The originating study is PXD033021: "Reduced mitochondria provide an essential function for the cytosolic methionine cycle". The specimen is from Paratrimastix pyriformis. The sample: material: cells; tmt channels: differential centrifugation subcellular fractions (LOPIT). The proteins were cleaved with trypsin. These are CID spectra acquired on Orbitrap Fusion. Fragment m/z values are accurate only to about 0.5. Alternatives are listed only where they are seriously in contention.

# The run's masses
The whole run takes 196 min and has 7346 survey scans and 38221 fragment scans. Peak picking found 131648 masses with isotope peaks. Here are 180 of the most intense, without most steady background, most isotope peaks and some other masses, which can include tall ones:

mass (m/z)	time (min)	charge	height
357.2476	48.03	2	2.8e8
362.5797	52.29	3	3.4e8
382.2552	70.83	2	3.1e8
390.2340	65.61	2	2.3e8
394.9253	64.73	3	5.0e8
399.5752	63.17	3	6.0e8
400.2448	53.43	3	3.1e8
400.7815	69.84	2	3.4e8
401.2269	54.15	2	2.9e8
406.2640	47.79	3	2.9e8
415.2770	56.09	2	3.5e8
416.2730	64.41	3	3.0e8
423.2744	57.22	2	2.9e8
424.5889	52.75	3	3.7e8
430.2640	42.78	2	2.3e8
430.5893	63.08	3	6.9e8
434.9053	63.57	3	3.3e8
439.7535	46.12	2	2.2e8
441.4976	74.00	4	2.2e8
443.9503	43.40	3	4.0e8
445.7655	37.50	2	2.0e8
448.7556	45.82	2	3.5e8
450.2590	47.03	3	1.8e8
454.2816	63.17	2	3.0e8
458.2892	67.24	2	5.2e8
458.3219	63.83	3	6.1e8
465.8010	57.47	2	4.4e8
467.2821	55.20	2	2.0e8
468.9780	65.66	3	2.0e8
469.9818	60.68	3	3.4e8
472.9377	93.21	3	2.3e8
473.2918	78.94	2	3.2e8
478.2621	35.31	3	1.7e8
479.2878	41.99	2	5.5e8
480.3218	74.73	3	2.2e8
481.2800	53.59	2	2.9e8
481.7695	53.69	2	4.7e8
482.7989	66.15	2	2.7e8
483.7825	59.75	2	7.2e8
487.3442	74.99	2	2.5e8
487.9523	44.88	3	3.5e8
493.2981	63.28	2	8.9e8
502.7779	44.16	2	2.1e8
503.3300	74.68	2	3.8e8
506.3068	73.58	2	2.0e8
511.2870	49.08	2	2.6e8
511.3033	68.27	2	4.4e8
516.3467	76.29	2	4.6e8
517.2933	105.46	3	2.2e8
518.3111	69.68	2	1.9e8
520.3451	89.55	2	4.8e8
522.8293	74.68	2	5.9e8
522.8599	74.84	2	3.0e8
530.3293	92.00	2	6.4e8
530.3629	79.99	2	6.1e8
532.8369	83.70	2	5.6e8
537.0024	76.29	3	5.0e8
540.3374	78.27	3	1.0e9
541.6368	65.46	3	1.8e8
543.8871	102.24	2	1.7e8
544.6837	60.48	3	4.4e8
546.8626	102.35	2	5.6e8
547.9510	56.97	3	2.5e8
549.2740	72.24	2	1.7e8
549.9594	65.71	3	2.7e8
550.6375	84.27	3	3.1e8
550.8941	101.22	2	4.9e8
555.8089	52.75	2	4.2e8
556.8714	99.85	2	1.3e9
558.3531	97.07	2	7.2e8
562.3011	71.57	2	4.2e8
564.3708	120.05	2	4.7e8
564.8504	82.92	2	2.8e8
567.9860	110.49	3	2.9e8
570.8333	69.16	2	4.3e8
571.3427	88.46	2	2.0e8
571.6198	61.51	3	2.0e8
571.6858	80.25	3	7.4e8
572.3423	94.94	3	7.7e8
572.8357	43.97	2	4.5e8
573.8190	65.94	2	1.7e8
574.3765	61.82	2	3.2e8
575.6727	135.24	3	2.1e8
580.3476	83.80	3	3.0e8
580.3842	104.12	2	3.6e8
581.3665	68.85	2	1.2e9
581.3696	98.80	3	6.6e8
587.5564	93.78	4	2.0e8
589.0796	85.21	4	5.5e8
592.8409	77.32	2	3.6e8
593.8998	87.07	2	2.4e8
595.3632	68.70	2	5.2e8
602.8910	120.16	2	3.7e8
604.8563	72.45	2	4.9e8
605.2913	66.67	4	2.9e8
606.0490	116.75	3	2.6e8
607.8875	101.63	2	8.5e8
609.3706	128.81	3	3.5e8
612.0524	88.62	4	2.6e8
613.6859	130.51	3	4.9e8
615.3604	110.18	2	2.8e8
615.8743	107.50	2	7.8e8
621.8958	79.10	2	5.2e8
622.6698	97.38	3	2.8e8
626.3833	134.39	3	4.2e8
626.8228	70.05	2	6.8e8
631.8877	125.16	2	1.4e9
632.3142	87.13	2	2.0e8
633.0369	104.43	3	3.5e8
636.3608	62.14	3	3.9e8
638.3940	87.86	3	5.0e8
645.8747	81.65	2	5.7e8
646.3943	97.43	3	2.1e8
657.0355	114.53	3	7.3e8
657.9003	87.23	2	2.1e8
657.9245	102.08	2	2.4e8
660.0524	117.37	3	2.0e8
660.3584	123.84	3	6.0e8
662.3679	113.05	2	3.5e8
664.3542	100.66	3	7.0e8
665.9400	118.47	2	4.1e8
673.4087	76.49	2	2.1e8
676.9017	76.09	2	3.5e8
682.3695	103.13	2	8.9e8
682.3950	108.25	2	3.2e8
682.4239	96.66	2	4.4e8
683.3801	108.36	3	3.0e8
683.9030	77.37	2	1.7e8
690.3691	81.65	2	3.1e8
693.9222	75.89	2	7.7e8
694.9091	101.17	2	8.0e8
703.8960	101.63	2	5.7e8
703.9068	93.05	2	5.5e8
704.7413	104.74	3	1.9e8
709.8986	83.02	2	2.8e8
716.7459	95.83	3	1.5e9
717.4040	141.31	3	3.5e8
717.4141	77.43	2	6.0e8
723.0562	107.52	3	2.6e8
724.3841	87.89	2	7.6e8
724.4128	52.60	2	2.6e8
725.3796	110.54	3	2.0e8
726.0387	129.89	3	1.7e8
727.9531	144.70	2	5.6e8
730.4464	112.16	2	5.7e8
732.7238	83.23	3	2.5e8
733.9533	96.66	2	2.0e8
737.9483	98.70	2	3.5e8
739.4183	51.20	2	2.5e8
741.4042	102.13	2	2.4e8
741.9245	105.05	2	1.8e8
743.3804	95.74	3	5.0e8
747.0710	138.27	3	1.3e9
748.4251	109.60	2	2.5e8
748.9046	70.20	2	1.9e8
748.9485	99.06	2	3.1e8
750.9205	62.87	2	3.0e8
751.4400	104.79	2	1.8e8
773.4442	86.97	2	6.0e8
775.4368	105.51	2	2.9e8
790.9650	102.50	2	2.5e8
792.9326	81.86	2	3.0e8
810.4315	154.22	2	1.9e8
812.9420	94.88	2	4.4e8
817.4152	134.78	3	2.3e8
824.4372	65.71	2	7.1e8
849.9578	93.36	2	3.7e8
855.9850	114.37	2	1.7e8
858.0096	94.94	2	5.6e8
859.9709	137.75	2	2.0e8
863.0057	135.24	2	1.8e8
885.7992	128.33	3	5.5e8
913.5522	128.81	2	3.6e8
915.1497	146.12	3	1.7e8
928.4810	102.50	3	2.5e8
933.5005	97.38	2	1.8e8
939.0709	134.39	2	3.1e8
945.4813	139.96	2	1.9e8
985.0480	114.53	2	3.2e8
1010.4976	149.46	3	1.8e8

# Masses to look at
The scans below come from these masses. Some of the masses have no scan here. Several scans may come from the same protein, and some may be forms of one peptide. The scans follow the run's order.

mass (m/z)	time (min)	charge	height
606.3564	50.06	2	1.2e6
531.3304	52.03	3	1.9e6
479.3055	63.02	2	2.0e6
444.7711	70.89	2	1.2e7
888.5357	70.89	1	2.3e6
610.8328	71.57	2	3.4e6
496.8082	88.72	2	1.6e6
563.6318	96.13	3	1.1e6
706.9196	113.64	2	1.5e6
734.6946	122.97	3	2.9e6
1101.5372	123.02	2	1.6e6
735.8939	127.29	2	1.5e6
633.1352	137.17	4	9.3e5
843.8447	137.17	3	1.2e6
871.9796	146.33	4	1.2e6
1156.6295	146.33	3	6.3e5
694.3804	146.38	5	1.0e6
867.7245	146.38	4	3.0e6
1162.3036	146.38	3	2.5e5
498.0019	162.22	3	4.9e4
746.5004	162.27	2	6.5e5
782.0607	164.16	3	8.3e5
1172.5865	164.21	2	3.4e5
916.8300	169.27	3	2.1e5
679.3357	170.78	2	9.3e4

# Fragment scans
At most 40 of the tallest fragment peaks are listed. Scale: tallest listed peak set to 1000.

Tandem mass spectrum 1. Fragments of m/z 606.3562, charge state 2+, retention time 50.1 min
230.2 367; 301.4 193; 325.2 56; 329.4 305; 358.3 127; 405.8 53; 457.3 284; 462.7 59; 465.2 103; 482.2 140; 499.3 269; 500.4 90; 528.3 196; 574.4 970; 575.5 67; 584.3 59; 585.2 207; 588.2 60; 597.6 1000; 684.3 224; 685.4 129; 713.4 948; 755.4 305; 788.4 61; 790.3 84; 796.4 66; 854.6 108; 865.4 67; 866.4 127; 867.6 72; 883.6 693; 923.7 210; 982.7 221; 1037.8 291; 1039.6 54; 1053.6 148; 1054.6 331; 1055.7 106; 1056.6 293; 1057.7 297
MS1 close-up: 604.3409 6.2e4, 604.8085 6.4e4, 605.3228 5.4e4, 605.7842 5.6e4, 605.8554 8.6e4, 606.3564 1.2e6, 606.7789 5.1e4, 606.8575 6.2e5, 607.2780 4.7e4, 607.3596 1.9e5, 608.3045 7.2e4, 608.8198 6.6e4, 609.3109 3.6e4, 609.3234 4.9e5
Best candidate: (+229.16)-VQAGQPLNR
Confidence in the match: 99%
Peak identities:
a1	301.4
b1	329.4
b2	457.3
y4-NH3	482.2
y4	499.3
b3	528.3
b4	585.2
precursor-H2O++	597.6
y6	684.3
y6 M+1	685.4
b5	713.4
y7	755.4
y8-H2O	865.4
y8-NH3	866.4
y8-NH3 M+1	867.6
y8	883.6
b7	923.7
b8	1037.8

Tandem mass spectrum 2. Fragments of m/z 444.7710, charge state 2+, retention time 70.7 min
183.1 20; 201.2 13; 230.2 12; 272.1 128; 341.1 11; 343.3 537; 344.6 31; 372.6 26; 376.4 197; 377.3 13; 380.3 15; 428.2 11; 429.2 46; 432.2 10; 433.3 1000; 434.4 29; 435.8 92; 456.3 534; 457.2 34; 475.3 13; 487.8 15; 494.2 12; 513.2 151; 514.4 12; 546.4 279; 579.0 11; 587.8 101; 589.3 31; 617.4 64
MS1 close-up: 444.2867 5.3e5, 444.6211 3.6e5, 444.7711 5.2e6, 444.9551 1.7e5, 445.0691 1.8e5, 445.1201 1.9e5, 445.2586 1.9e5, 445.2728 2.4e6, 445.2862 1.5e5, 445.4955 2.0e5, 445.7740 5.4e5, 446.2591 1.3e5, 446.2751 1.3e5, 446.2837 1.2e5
Best candidate: (+42.01)-SAAAIGK(+229.16)
Confidence in the match: 99%
Peak identities:
b3	272.1
b4	343.3
y5++	344.6
y1	376.4
y1 M+1	377.3
y2	433.3
y2 M+1	434.4
precursor-H2O++	435.8
b5	456.3
b5 M+1	457.2
b6	513.2
b6 M+1	514.4
y3	546.4
y4	617.4

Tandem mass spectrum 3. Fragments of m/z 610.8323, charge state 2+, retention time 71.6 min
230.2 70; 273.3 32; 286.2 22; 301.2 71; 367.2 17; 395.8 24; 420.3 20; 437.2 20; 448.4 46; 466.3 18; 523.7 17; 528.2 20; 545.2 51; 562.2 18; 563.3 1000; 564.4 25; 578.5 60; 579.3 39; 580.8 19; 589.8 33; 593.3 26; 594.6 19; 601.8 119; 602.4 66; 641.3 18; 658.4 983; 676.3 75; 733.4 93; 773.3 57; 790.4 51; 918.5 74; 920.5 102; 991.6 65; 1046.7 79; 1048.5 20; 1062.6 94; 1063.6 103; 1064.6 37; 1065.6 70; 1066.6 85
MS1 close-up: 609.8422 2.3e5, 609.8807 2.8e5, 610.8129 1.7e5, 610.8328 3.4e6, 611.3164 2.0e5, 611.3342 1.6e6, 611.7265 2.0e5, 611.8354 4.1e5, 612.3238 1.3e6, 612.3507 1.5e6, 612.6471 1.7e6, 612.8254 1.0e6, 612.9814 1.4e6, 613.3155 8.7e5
Best candidate: (+229.16)-AFDLGGQQR
Confidence in the match: 99%
Peak identities:
y2-NH3	286.2
b1	301.2
a2	420.3
b2	448.4
b3	563.3
b3 M+1	564.4
precursor-H2O++	601.8
y6-NH3	641.3
y6	658.4
b4	676.3
b5	733.4
y7	773.3
b6	790.4
b7	918.5
y8	920.5
b8	1046.7

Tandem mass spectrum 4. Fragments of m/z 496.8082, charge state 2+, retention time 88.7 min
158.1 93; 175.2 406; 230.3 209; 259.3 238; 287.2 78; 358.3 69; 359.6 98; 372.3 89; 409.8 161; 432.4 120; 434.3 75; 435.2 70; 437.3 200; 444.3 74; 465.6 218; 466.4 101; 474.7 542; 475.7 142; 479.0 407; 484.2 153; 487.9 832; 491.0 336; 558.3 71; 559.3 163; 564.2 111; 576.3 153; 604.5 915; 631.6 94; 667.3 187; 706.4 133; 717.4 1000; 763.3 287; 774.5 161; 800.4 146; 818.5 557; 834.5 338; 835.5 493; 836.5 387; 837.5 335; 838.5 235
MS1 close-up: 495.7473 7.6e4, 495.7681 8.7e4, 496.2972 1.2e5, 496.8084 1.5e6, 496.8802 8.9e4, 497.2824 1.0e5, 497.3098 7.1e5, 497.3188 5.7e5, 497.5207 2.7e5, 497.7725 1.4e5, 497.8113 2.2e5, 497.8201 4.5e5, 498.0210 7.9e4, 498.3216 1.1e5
Best candidate: (+229.16)-GFGILTR
Confidence in the match: 95%
Peak identities:
y1-NH3	158.1
y1	175.2
a1	259.3
b1	287.2
b2	434.3
precursor-H2O++	487.9
y5	559.3
b4	604.5
y6	706.4
b5	717.4
b6-H2O	800.4
b6	818.5

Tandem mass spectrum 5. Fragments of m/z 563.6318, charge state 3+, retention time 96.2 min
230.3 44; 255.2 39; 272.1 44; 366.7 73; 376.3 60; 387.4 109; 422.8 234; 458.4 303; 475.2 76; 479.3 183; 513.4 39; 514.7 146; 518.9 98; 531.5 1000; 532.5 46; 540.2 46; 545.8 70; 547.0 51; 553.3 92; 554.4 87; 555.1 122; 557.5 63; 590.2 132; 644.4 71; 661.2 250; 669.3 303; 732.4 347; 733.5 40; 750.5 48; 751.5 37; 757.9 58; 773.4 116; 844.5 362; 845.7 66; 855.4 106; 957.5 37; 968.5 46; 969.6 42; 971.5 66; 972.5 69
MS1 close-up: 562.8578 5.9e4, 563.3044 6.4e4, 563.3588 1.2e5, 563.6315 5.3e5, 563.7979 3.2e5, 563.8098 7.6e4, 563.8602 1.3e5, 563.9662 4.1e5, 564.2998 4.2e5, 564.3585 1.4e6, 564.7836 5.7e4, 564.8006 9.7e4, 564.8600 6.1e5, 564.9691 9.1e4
Best candidate: (+229.16)-DVSLEAIAADYHR
Confidence in the match: 99%
Peak identities:
y6++	366.7
b5++ or y10+++	387.4
b6++	422.8
y3	475.2
b7++	479.3
b3	531.5
b3 M+1	532.5
y4	590.2
b4	644.4
y5	661.2
y6	732.4
y6 M+1	733.5
b12++	757.9
b5	773.4
b6	844.5
b6 M+1	845.7
b7	957.5

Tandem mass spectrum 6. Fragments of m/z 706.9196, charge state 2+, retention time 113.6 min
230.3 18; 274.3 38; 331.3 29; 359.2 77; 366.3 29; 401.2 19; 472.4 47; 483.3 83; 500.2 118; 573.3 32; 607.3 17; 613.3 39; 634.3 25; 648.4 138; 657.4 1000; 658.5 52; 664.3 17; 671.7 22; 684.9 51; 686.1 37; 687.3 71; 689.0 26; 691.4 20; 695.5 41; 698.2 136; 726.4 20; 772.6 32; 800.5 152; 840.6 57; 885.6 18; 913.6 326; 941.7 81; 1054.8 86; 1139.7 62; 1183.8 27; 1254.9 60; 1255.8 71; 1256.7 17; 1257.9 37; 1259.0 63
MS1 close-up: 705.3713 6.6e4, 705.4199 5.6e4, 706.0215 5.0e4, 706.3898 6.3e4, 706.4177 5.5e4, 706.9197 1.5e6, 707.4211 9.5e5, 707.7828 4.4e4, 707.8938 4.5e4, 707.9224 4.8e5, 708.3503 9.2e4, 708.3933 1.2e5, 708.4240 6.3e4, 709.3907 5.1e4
Best candidate: (+229.16)-ELTNLLPERV
Confidence in the match: 99%
Peak identities:
y2	274.3
a1	331.3
b1	359.2
b2	472.4
y4-NH3	483.3
y4	500.2
b3	573.3
y5	613.3
b9++	648.4
b4	687.3
precursor-H2O++	698.2
y6	726.4
a5	772.6
b5	800.5
y7	840.6
b6	913.6
y8	941.7
y9	1054.8
b8	1139.7

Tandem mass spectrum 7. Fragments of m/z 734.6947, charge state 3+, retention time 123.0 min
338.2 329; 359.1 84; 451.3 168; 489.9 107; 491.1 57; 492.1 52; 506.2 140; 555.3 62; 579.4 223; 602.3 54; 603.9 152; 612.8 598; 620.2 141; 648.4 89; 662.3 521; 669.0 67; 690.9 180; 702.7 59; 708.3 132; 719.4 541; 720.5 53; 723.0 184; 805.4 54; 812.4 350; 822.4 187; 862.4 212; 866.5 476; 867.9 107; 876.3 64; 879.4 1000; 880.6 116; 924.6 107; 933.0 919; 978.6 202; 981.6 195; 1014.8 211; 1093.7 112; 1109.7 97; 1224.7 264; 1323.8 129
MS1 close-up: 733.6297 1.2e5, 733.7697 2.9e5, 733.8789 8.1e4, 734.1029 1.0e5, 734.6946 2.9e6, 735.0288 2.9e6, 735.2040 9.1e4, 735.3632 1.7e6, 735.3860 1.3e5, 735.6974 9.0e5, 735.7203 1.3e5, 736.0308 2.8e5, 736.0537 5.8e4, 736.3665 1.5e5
Best candidate: (+229.16)-FDQVFDQDVGNEQIYR
Confidence in the match: 99%
Peak identities:
y2	338.2
y3	451.3
y8++	489.9
b7++	555.3
y4	579.4
b8-H2O++	603.9
b8++	612.8
b3	620.2
b9++	662.3
y11++	669.0
b10++	690.9
y5	708.3
b4	719.4
b4 M+1	720.5
y6-NH3	805.4
b12++	812.4
y6	822.4
y7-NH3	862.4
b5	866.5
b13++	876.3
y7	879.4
y7 M+1	880.6
b14++	933.0
y8	978.6
b6	981.6
b15++	1014.8
y9	1093.7
b7	1109.7
b8	1224.7
b9	1323.8

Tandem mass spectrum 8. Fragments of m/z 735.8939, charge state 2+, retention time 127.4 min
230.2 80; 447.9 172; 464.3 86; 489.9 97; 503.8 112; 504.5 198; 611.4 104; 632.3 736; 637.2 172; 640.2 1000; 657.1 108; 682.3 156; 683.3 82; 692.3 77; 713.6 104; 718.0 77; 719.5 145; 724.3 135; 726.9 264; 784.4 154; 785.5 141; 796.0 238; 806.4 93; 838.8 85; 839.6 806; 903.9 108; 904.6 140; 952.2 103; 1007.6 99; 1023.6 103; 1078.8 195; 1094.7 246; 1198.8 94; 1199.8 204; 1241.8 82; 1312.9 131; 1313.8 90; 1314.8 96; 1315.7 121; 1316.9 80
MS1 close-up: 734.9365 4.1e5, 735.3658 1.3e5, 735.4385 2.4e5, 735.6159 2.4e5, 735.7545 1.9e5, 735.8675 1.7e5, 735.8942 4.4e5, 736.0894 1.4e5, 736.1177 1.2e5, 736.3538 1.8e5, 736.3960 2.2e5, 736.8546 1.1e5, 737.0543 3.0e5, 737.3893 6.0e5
Best candidate: (+229.16)-FSFIDLAGSER
Confidence in the match: 99%
Peak identities:
y4	447.9
b2	464.3
y9++	504.5
b3	611.4
y6	632.3
b4	724.3
precursor-H2O++	726.9
b5	839.6
y9	1007.6
b7	1023.6
y10	1094.7

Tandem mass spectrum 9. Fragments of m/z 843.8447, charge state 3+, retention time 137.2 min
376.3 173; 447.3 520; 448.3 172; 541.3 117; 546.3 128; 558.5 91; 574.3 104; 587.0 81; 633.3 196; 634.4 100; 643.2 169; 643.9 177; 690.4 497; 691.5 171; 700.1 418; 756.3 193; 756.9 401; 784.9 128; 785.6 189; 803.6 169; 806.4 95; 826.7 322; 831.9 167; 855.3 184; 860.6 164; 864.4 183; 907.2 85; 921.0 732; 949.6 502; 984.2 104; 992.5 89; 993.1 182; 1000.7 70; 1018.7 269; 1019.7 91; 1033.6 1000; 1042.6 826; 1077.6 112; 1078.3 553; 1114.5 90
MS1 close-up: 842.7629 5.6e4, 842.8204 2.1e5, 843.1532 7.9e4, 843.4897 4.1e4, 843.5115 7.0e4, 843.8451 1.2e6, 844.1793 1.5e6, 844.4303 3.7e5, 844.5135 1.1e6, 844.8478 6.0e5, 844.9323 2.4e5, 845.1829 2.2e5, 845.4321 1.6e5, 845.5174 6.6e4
Best candidate: (+229.16)-VPDQHPVIGIILGTGLGSVAK(+229.16)
Confidence in the match: 99%
Peak identities:
y1	376.3
y2	447.3
y2 M+1	448.3
b3	541.3
y3	546.3
b8++	558.5
b9++	587.0
y4	633.3
y4 M+1	634.4
b10++	643.2
y5	690.4
y5 M+1	691.5
b11++	700.1
b12++	756.9
b13++	784.9
y6	803.6
b5	806.4
b14-H2O++	826.7
y7	860.6
b15++	864.4
b16++	921.0
b18++	992.5
y9-H2O	1000.7
y9	1018.7
y9 M+1	1019.7
b19++	1042.6
b20++	1077.6

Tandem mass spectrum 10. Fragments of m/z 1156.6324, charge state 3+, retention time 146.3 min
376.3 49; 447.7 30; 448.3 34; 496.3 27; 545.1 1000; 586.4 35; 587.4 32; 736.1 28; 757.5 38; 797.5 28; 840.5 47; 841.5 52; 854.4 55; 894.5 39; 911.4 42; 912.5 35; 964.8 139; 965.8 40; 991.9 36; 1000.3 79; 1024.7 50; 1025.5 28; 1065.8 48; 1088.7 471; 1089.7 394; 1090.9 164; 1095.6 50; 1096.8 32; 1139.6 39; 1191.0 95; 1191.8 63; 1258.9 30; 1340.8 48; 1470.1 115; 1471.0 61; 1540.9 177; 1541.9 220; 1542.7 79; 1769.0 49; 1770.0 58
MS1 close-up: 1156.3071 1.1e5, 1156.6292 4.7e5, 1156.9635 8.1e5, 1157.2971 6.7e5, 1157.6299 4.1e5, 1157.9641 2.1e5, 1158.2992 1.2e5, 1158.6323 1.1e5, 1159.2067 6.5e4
Best candidate: (+229.16)-VVEEAPAVAMDGAAPMPLGSSGLPPPPNPIK(+229.16)
Confidence in the match: 90%
Peak identities:
y1	376.3
y7++	496.3
y8++	545.1
y3	586.4
b5	757.5
y5	797.5
y15-H2O++	841.5
b6	854.4
y6	894.5
y17++	964.8
y18++	1000.3
b8	1024.7
y8	1088.7
y8 M+1	1089.7
b9	1095.6
b21-H2O++	1096.8
b23++	1191.0
y10	1258.9
b13	1470.1
b13 M+1	1471.0
b14	1540.9
b16	1769.0
b16 M+1	1770.0

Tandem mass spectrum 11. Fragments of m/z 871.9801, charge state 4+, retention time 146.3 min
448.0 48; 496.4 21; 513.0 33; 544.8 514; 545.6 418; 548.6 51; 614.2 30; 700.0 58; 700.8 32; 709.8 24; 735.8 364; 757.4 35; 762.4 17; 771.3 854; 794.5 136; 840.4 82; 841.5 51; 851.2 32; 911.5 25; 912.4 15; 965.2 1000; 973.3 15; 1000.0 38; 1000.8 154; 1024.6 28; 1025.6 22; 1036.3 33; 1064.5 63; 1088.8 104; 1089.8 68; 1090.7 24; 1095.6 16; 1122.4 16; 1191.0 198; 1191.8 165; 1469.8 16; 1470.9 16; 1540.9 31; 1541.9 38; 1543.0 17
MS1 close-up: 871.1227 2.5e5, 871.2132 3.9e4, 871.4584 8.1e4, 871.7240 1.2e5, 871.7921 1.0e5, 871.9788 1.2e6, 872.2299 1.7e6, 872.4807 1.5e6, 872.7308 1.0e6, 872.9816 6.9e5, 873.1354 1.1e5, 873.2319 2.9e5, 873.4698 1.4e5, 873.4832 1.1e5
Best candidate: (+229.16)-VVEEAPAVAMDGAAPM(+15.99)PLGSSGLPPPPNPIK(+229.16) via the M+1 peak
Confidence in the match: 85%
Not ruled out: none of these 15%
Peak identities:
y6++	448.0
y7++	496.4
y8++	544.8
b13++	735.8
b5	757.4
b14++	771.3
b8	1024.6
b8 M+1	1025.6
y8	1088.8
y8 M+1	1089.8
b9	1095.6
b13	1469.8
b13 M+1	1470.9
b14	1540.9
b14 M+1	1541.9

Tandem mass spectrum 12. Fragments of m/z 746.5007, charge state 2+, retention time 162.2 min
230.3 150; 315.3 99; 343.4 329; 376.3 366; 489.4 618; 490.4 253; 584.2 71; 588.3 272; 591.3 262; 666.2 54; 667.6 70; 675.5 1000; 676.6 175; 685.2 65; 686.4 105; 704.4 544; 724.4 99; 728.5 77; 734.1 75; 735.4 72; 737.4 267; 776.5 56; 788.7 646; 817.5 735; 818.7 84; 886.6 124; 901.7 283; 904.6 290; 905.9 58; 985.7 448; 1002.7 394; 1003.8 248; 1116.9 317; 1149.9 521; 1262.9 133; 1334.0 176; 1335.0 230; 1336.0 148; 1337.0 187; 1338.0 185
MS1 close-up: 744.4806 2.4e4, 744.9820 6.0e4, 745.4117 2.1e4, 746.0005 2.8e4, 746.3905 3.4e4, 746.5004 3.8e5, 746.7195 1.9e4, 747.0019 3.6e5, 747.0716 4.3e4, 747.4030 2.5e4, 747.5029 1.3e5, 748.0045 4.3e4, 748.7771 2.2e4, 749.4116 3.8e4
Best candidate: (+229.16)-LFTLISVLK(+229.16)
Confidence in the match: 99%
Peak identities:
a1	315.3
b1	343.4
y1	376.3
y2	489.4
y3	588.3
b3	591.3
y4	675.5
y4 M+1	676.6
b4-H2O	686.4
b4	704.4
precursor-H2O++	737.4
y5	788.7
b5	817.5
b5 M+1	818.7
b6-H2O	886.6
y6	901.7
b6	904.6
b7-H2O or y7-NH3	985.7
y7	1002.7
b8	1116.9
y8	1149.9

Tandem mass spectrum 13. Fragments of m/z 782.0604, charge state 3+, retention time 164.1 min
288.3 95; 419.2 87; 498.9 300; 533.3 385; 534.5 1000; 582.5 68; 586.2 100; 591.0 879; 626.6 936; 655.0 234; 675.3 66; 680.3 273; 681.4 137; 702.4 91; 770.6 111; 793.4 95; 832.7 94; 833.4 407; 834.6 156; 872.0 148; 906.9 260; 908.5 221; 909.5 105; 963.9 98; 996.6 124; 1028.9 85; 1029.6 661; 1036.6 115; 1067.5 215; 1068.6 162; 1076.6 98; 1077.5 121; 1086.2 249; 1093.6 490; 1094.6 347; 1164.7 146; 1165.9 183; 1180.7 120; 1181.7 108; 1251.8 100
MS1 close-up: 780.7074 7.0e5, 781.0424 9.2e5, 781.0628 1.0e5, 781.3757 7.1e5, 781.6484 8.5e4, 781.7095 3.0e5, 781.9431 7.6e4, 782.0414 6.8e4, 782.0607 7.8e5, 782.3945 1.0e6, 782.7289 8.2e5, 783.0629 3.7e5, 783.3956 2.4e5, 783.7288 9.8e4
Best candidate: (+229.16)-GGDSVGMYALAGQDIFNMLR
Confidence in the match: 99%
Peak identities:
y2	288.3
y3	419.2
b8++	498.9
y4	533.3
b9++	534.5
b10++	591.0
b11++	626.6
b12++	655.0
y12++	675.3
y5	680.3
y5 M+1	681.4
b6	702.4
y6	793.4
b7	833.4
b7 M+1	834.6
b16++	906.9
y7	908.5
y7 M+1	909.5
b17++	963.9
b8	996.6
y19++	1029.6
y8	1036.6
b9	1067.5
b9 M+1	1068.6
y9-NH3 or b19-H2O++	1076.6
y9	1093.6
y9 M+1	1094.6
y10	1164.7
b10	1180.7
b10 M+1	1181.7
b11	1251.8

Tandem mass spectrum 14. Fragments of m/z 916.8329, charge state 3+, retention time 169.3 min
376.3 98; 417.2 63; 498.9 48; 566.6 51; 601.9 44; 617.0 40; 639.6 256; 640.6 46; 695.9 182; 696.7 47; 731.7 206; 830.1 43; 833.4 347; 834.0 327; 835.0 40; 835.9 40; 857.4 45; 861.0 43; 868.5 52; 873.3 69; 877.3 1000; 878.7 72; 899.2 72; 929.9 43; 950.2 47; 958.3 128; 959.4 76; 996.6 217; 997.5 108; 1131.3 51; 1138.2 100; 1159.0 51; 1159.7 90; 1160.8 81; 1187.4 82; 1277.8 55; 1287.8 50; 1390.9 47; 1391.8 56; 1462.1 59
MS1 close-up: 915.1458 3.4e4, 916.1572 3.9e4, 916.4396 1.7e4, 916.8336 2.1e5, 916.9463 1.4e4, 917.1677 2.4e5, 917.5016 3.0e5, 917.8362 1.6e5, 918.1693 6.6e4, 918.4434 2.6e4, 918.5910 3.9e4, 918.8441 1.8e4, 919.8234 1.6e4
Best candidate: (+229.16)-LYEWLNTAGLAQYYPNFVK(+229.16)
Confidence in the match: 90%
Peak identities:
y1	376.3
y5++	417.2
y6++	498.9
b9++	639.6
b10++	695.9
b11++	731.7
y5	833.4
b13++	877.3
y14-H2O++	899.2
b14++	958.3
y6	996.6
y6 M+1	997.5
y7	1159.7
y7 M+1	1160.8
b18++	1187.4
b9	1277.8
y8	1287.8
b10	1390.9

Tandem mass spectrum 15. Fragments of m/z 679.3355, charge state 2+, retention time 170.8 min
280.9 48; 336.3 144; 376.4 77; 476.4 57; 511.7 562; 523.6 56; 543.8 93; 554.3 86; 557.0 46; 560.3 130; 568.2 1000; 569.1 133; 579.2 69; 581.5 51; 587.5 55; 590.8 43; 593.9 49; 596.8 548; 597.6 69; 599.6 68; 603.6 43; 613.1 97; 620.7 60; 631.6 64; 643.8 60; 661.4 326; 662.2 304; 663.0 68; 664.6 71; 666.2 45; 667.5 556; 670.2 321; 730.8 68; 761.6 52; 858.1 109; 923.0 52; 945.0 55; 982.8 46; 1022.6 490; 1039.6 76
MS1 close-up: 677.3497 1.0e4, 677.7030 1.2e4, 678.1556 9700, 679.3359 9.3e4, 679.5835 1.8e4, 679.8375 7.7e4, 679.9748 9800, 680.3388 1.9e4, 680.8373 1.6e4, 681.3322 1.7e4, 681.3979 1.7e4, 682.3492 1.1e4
Best candidate: (+229.16)-FSDDWAAIGF
Confidence in the match: 60%
Not ruled out: none of these 40%
Peak identities:
y3	336.3
b3	579.2
y6	664.6
precursor-H2O++	670.2
y7-H2O	761.6
b7	1022.6

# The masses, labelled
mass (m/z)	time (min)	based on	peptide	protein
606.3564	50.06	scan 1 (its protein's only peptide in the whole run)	(+229.16)-VQAGQPLNR	Autophagy-related protein 2 (A0ABQ8UVF6) (rests on one peptide)
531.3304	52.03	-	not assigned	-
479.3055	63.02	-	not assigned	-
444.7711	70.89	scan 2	(+42.01)-SAAAIGK(+229.16)	MIP plasma membrane transporter (A0ABQ8UVS4)
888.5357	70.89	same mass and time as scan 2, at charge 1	(+42.01)-SAAAIGK(+229.16)	MIP plasma membrane transporter (A0ABQ8UVS4)
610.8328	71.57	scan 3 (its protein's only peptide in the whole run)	(+229.16)-AFDLGGQQR	Arf/Sar family (A0ABQ8UMG8) (rests on one peptide)
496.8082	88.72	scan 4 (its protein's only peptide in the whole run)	(+229.16)-GFGILTR	Tip elongation aberrant protein 1 (A0ABQ8UDT9) (rests on one peptide)
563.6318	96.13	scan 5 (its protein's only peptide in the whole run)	(+229.16)-DVSLEAIAADYHR	Pyrophosphatase PpaX (A0ABQ8ULS0) (rests on one peptide)
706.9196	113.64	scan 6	(+229.16)-ELTNLLPERV	MIP plasma membrane transporter (A0ABQ8UVS4)
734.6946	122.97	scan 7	(+229.16)-FDQVFDQDVGNEQIYR	Kinesin-like protein (A0ABQ8UPW0)
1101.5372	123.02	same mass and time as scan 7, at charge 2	(+229.16)-FDQVFDQDVGNEQIYR	Kinesin-like protein (A0ABQ8UPW0)
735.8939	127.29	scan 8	(+229.16)-FSFIDLAGSER	Kinesin-like protein (A0ABQ8UPW0)
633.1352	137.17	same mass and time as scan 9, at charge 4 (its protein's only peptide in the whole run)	(+229.16)-VPDQHPVIGIILGTGLGSVAK(+229.16)	purine-nucleoside phosphorylase (A0ABQ8UQF9) (rests on one peptide)
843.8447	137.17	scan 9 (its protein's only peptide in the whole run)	(+229.16)-VPDQHPVIGIILGTGLGSVAK(+229.16)	purine-nucleoside phosphorylase (A0ABQ8UQF9) (rests on one peptide)
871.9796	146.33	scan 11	(+229.16)-VVEEAPAVAMDGAAPM(+15.99)PLGSSGLPPPPNPIK(+229.16) via the M+1 peak	MIP plasma membrane transporter (A0ABQ8UVS4)
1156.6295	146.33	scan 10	(+229.16)-VVEEAPAVAMDGAAPMPLGSSGLPPPPNPIK(+229.16)	MIP plasma membrane transporter (A0ABQ8UVS4)
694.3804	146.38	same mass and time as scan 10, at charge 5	(+229.16)-VVEEAPAVAMDGAAPMPLGSSGLPPPPNPIK(+229.16)	MIP plasma membrane transporter (A0ABQ8UVS4)
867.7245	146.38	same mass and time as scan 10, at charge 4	(+229.16)-VVEEAPAVAMDGAAPMPLGSSGLPPPPNPIK(+229.16)	MIP plasma membrane transporter (A0ABQ8UVS4)
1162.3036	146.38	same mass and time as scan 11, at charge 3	(+229.16)-VVEEAPAVAMDGAAPM(+15.99)PLGSSGLPPPPNPIK(+229.16) via the M+1 peak	MIP plasma membrane transporter (A0ABQ8UVS4)
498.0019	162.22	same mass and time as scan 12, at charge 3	(+229.16)-LFTLISVLK(+229.16)	Kinesin-like protein (A0ABQ8UPW0)
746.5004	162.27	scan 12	(+229.16)-LFTLISVLK(+229.16)	Kinesin-like protein (A0ABQ8UPW0)
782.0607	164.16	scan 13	(+229.16)-GGDSVGMYALAGQDIFNMLR	Kinesin-like protein (A0ABQ8UPW0)
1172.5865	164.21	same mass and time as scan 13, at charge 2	(+229.16)-GGDSVGMYALAGQDIFNMLR	Kinesin-like protein (A0ABQ8UPW0)
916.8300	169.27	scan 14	(+229.16)-LYEWLNTAGLAQYYPNFVK(+229.16)	Kinesin-like protein (A0ABQ8UPW0)
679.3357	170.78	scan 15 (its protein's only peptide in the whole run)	(+229.16)-FSDDWAAIGF (uncertain)	ELMO domain-containing protein (A0ABQ8UQX8), if the peptide is right (rests on one peptide)

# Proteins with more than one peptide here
- Scans 2, 6, 10 and 11: 3 peptides of MIP plasma membrane transporter (PAPYR_2035, A0ABQ8UVS4). These scans cover residues 2-8, 187-217 and 311-320 of its 320 residues.
- Scans 7, 8, 12, 13 and 14: 5 peptides of Kinesin-like protein (PAPYR_3105, A0ABQ8UPW0). These scans cover residues 7-25, 55-63, 182-197, 233-252 and 353-363 of its 408 residues.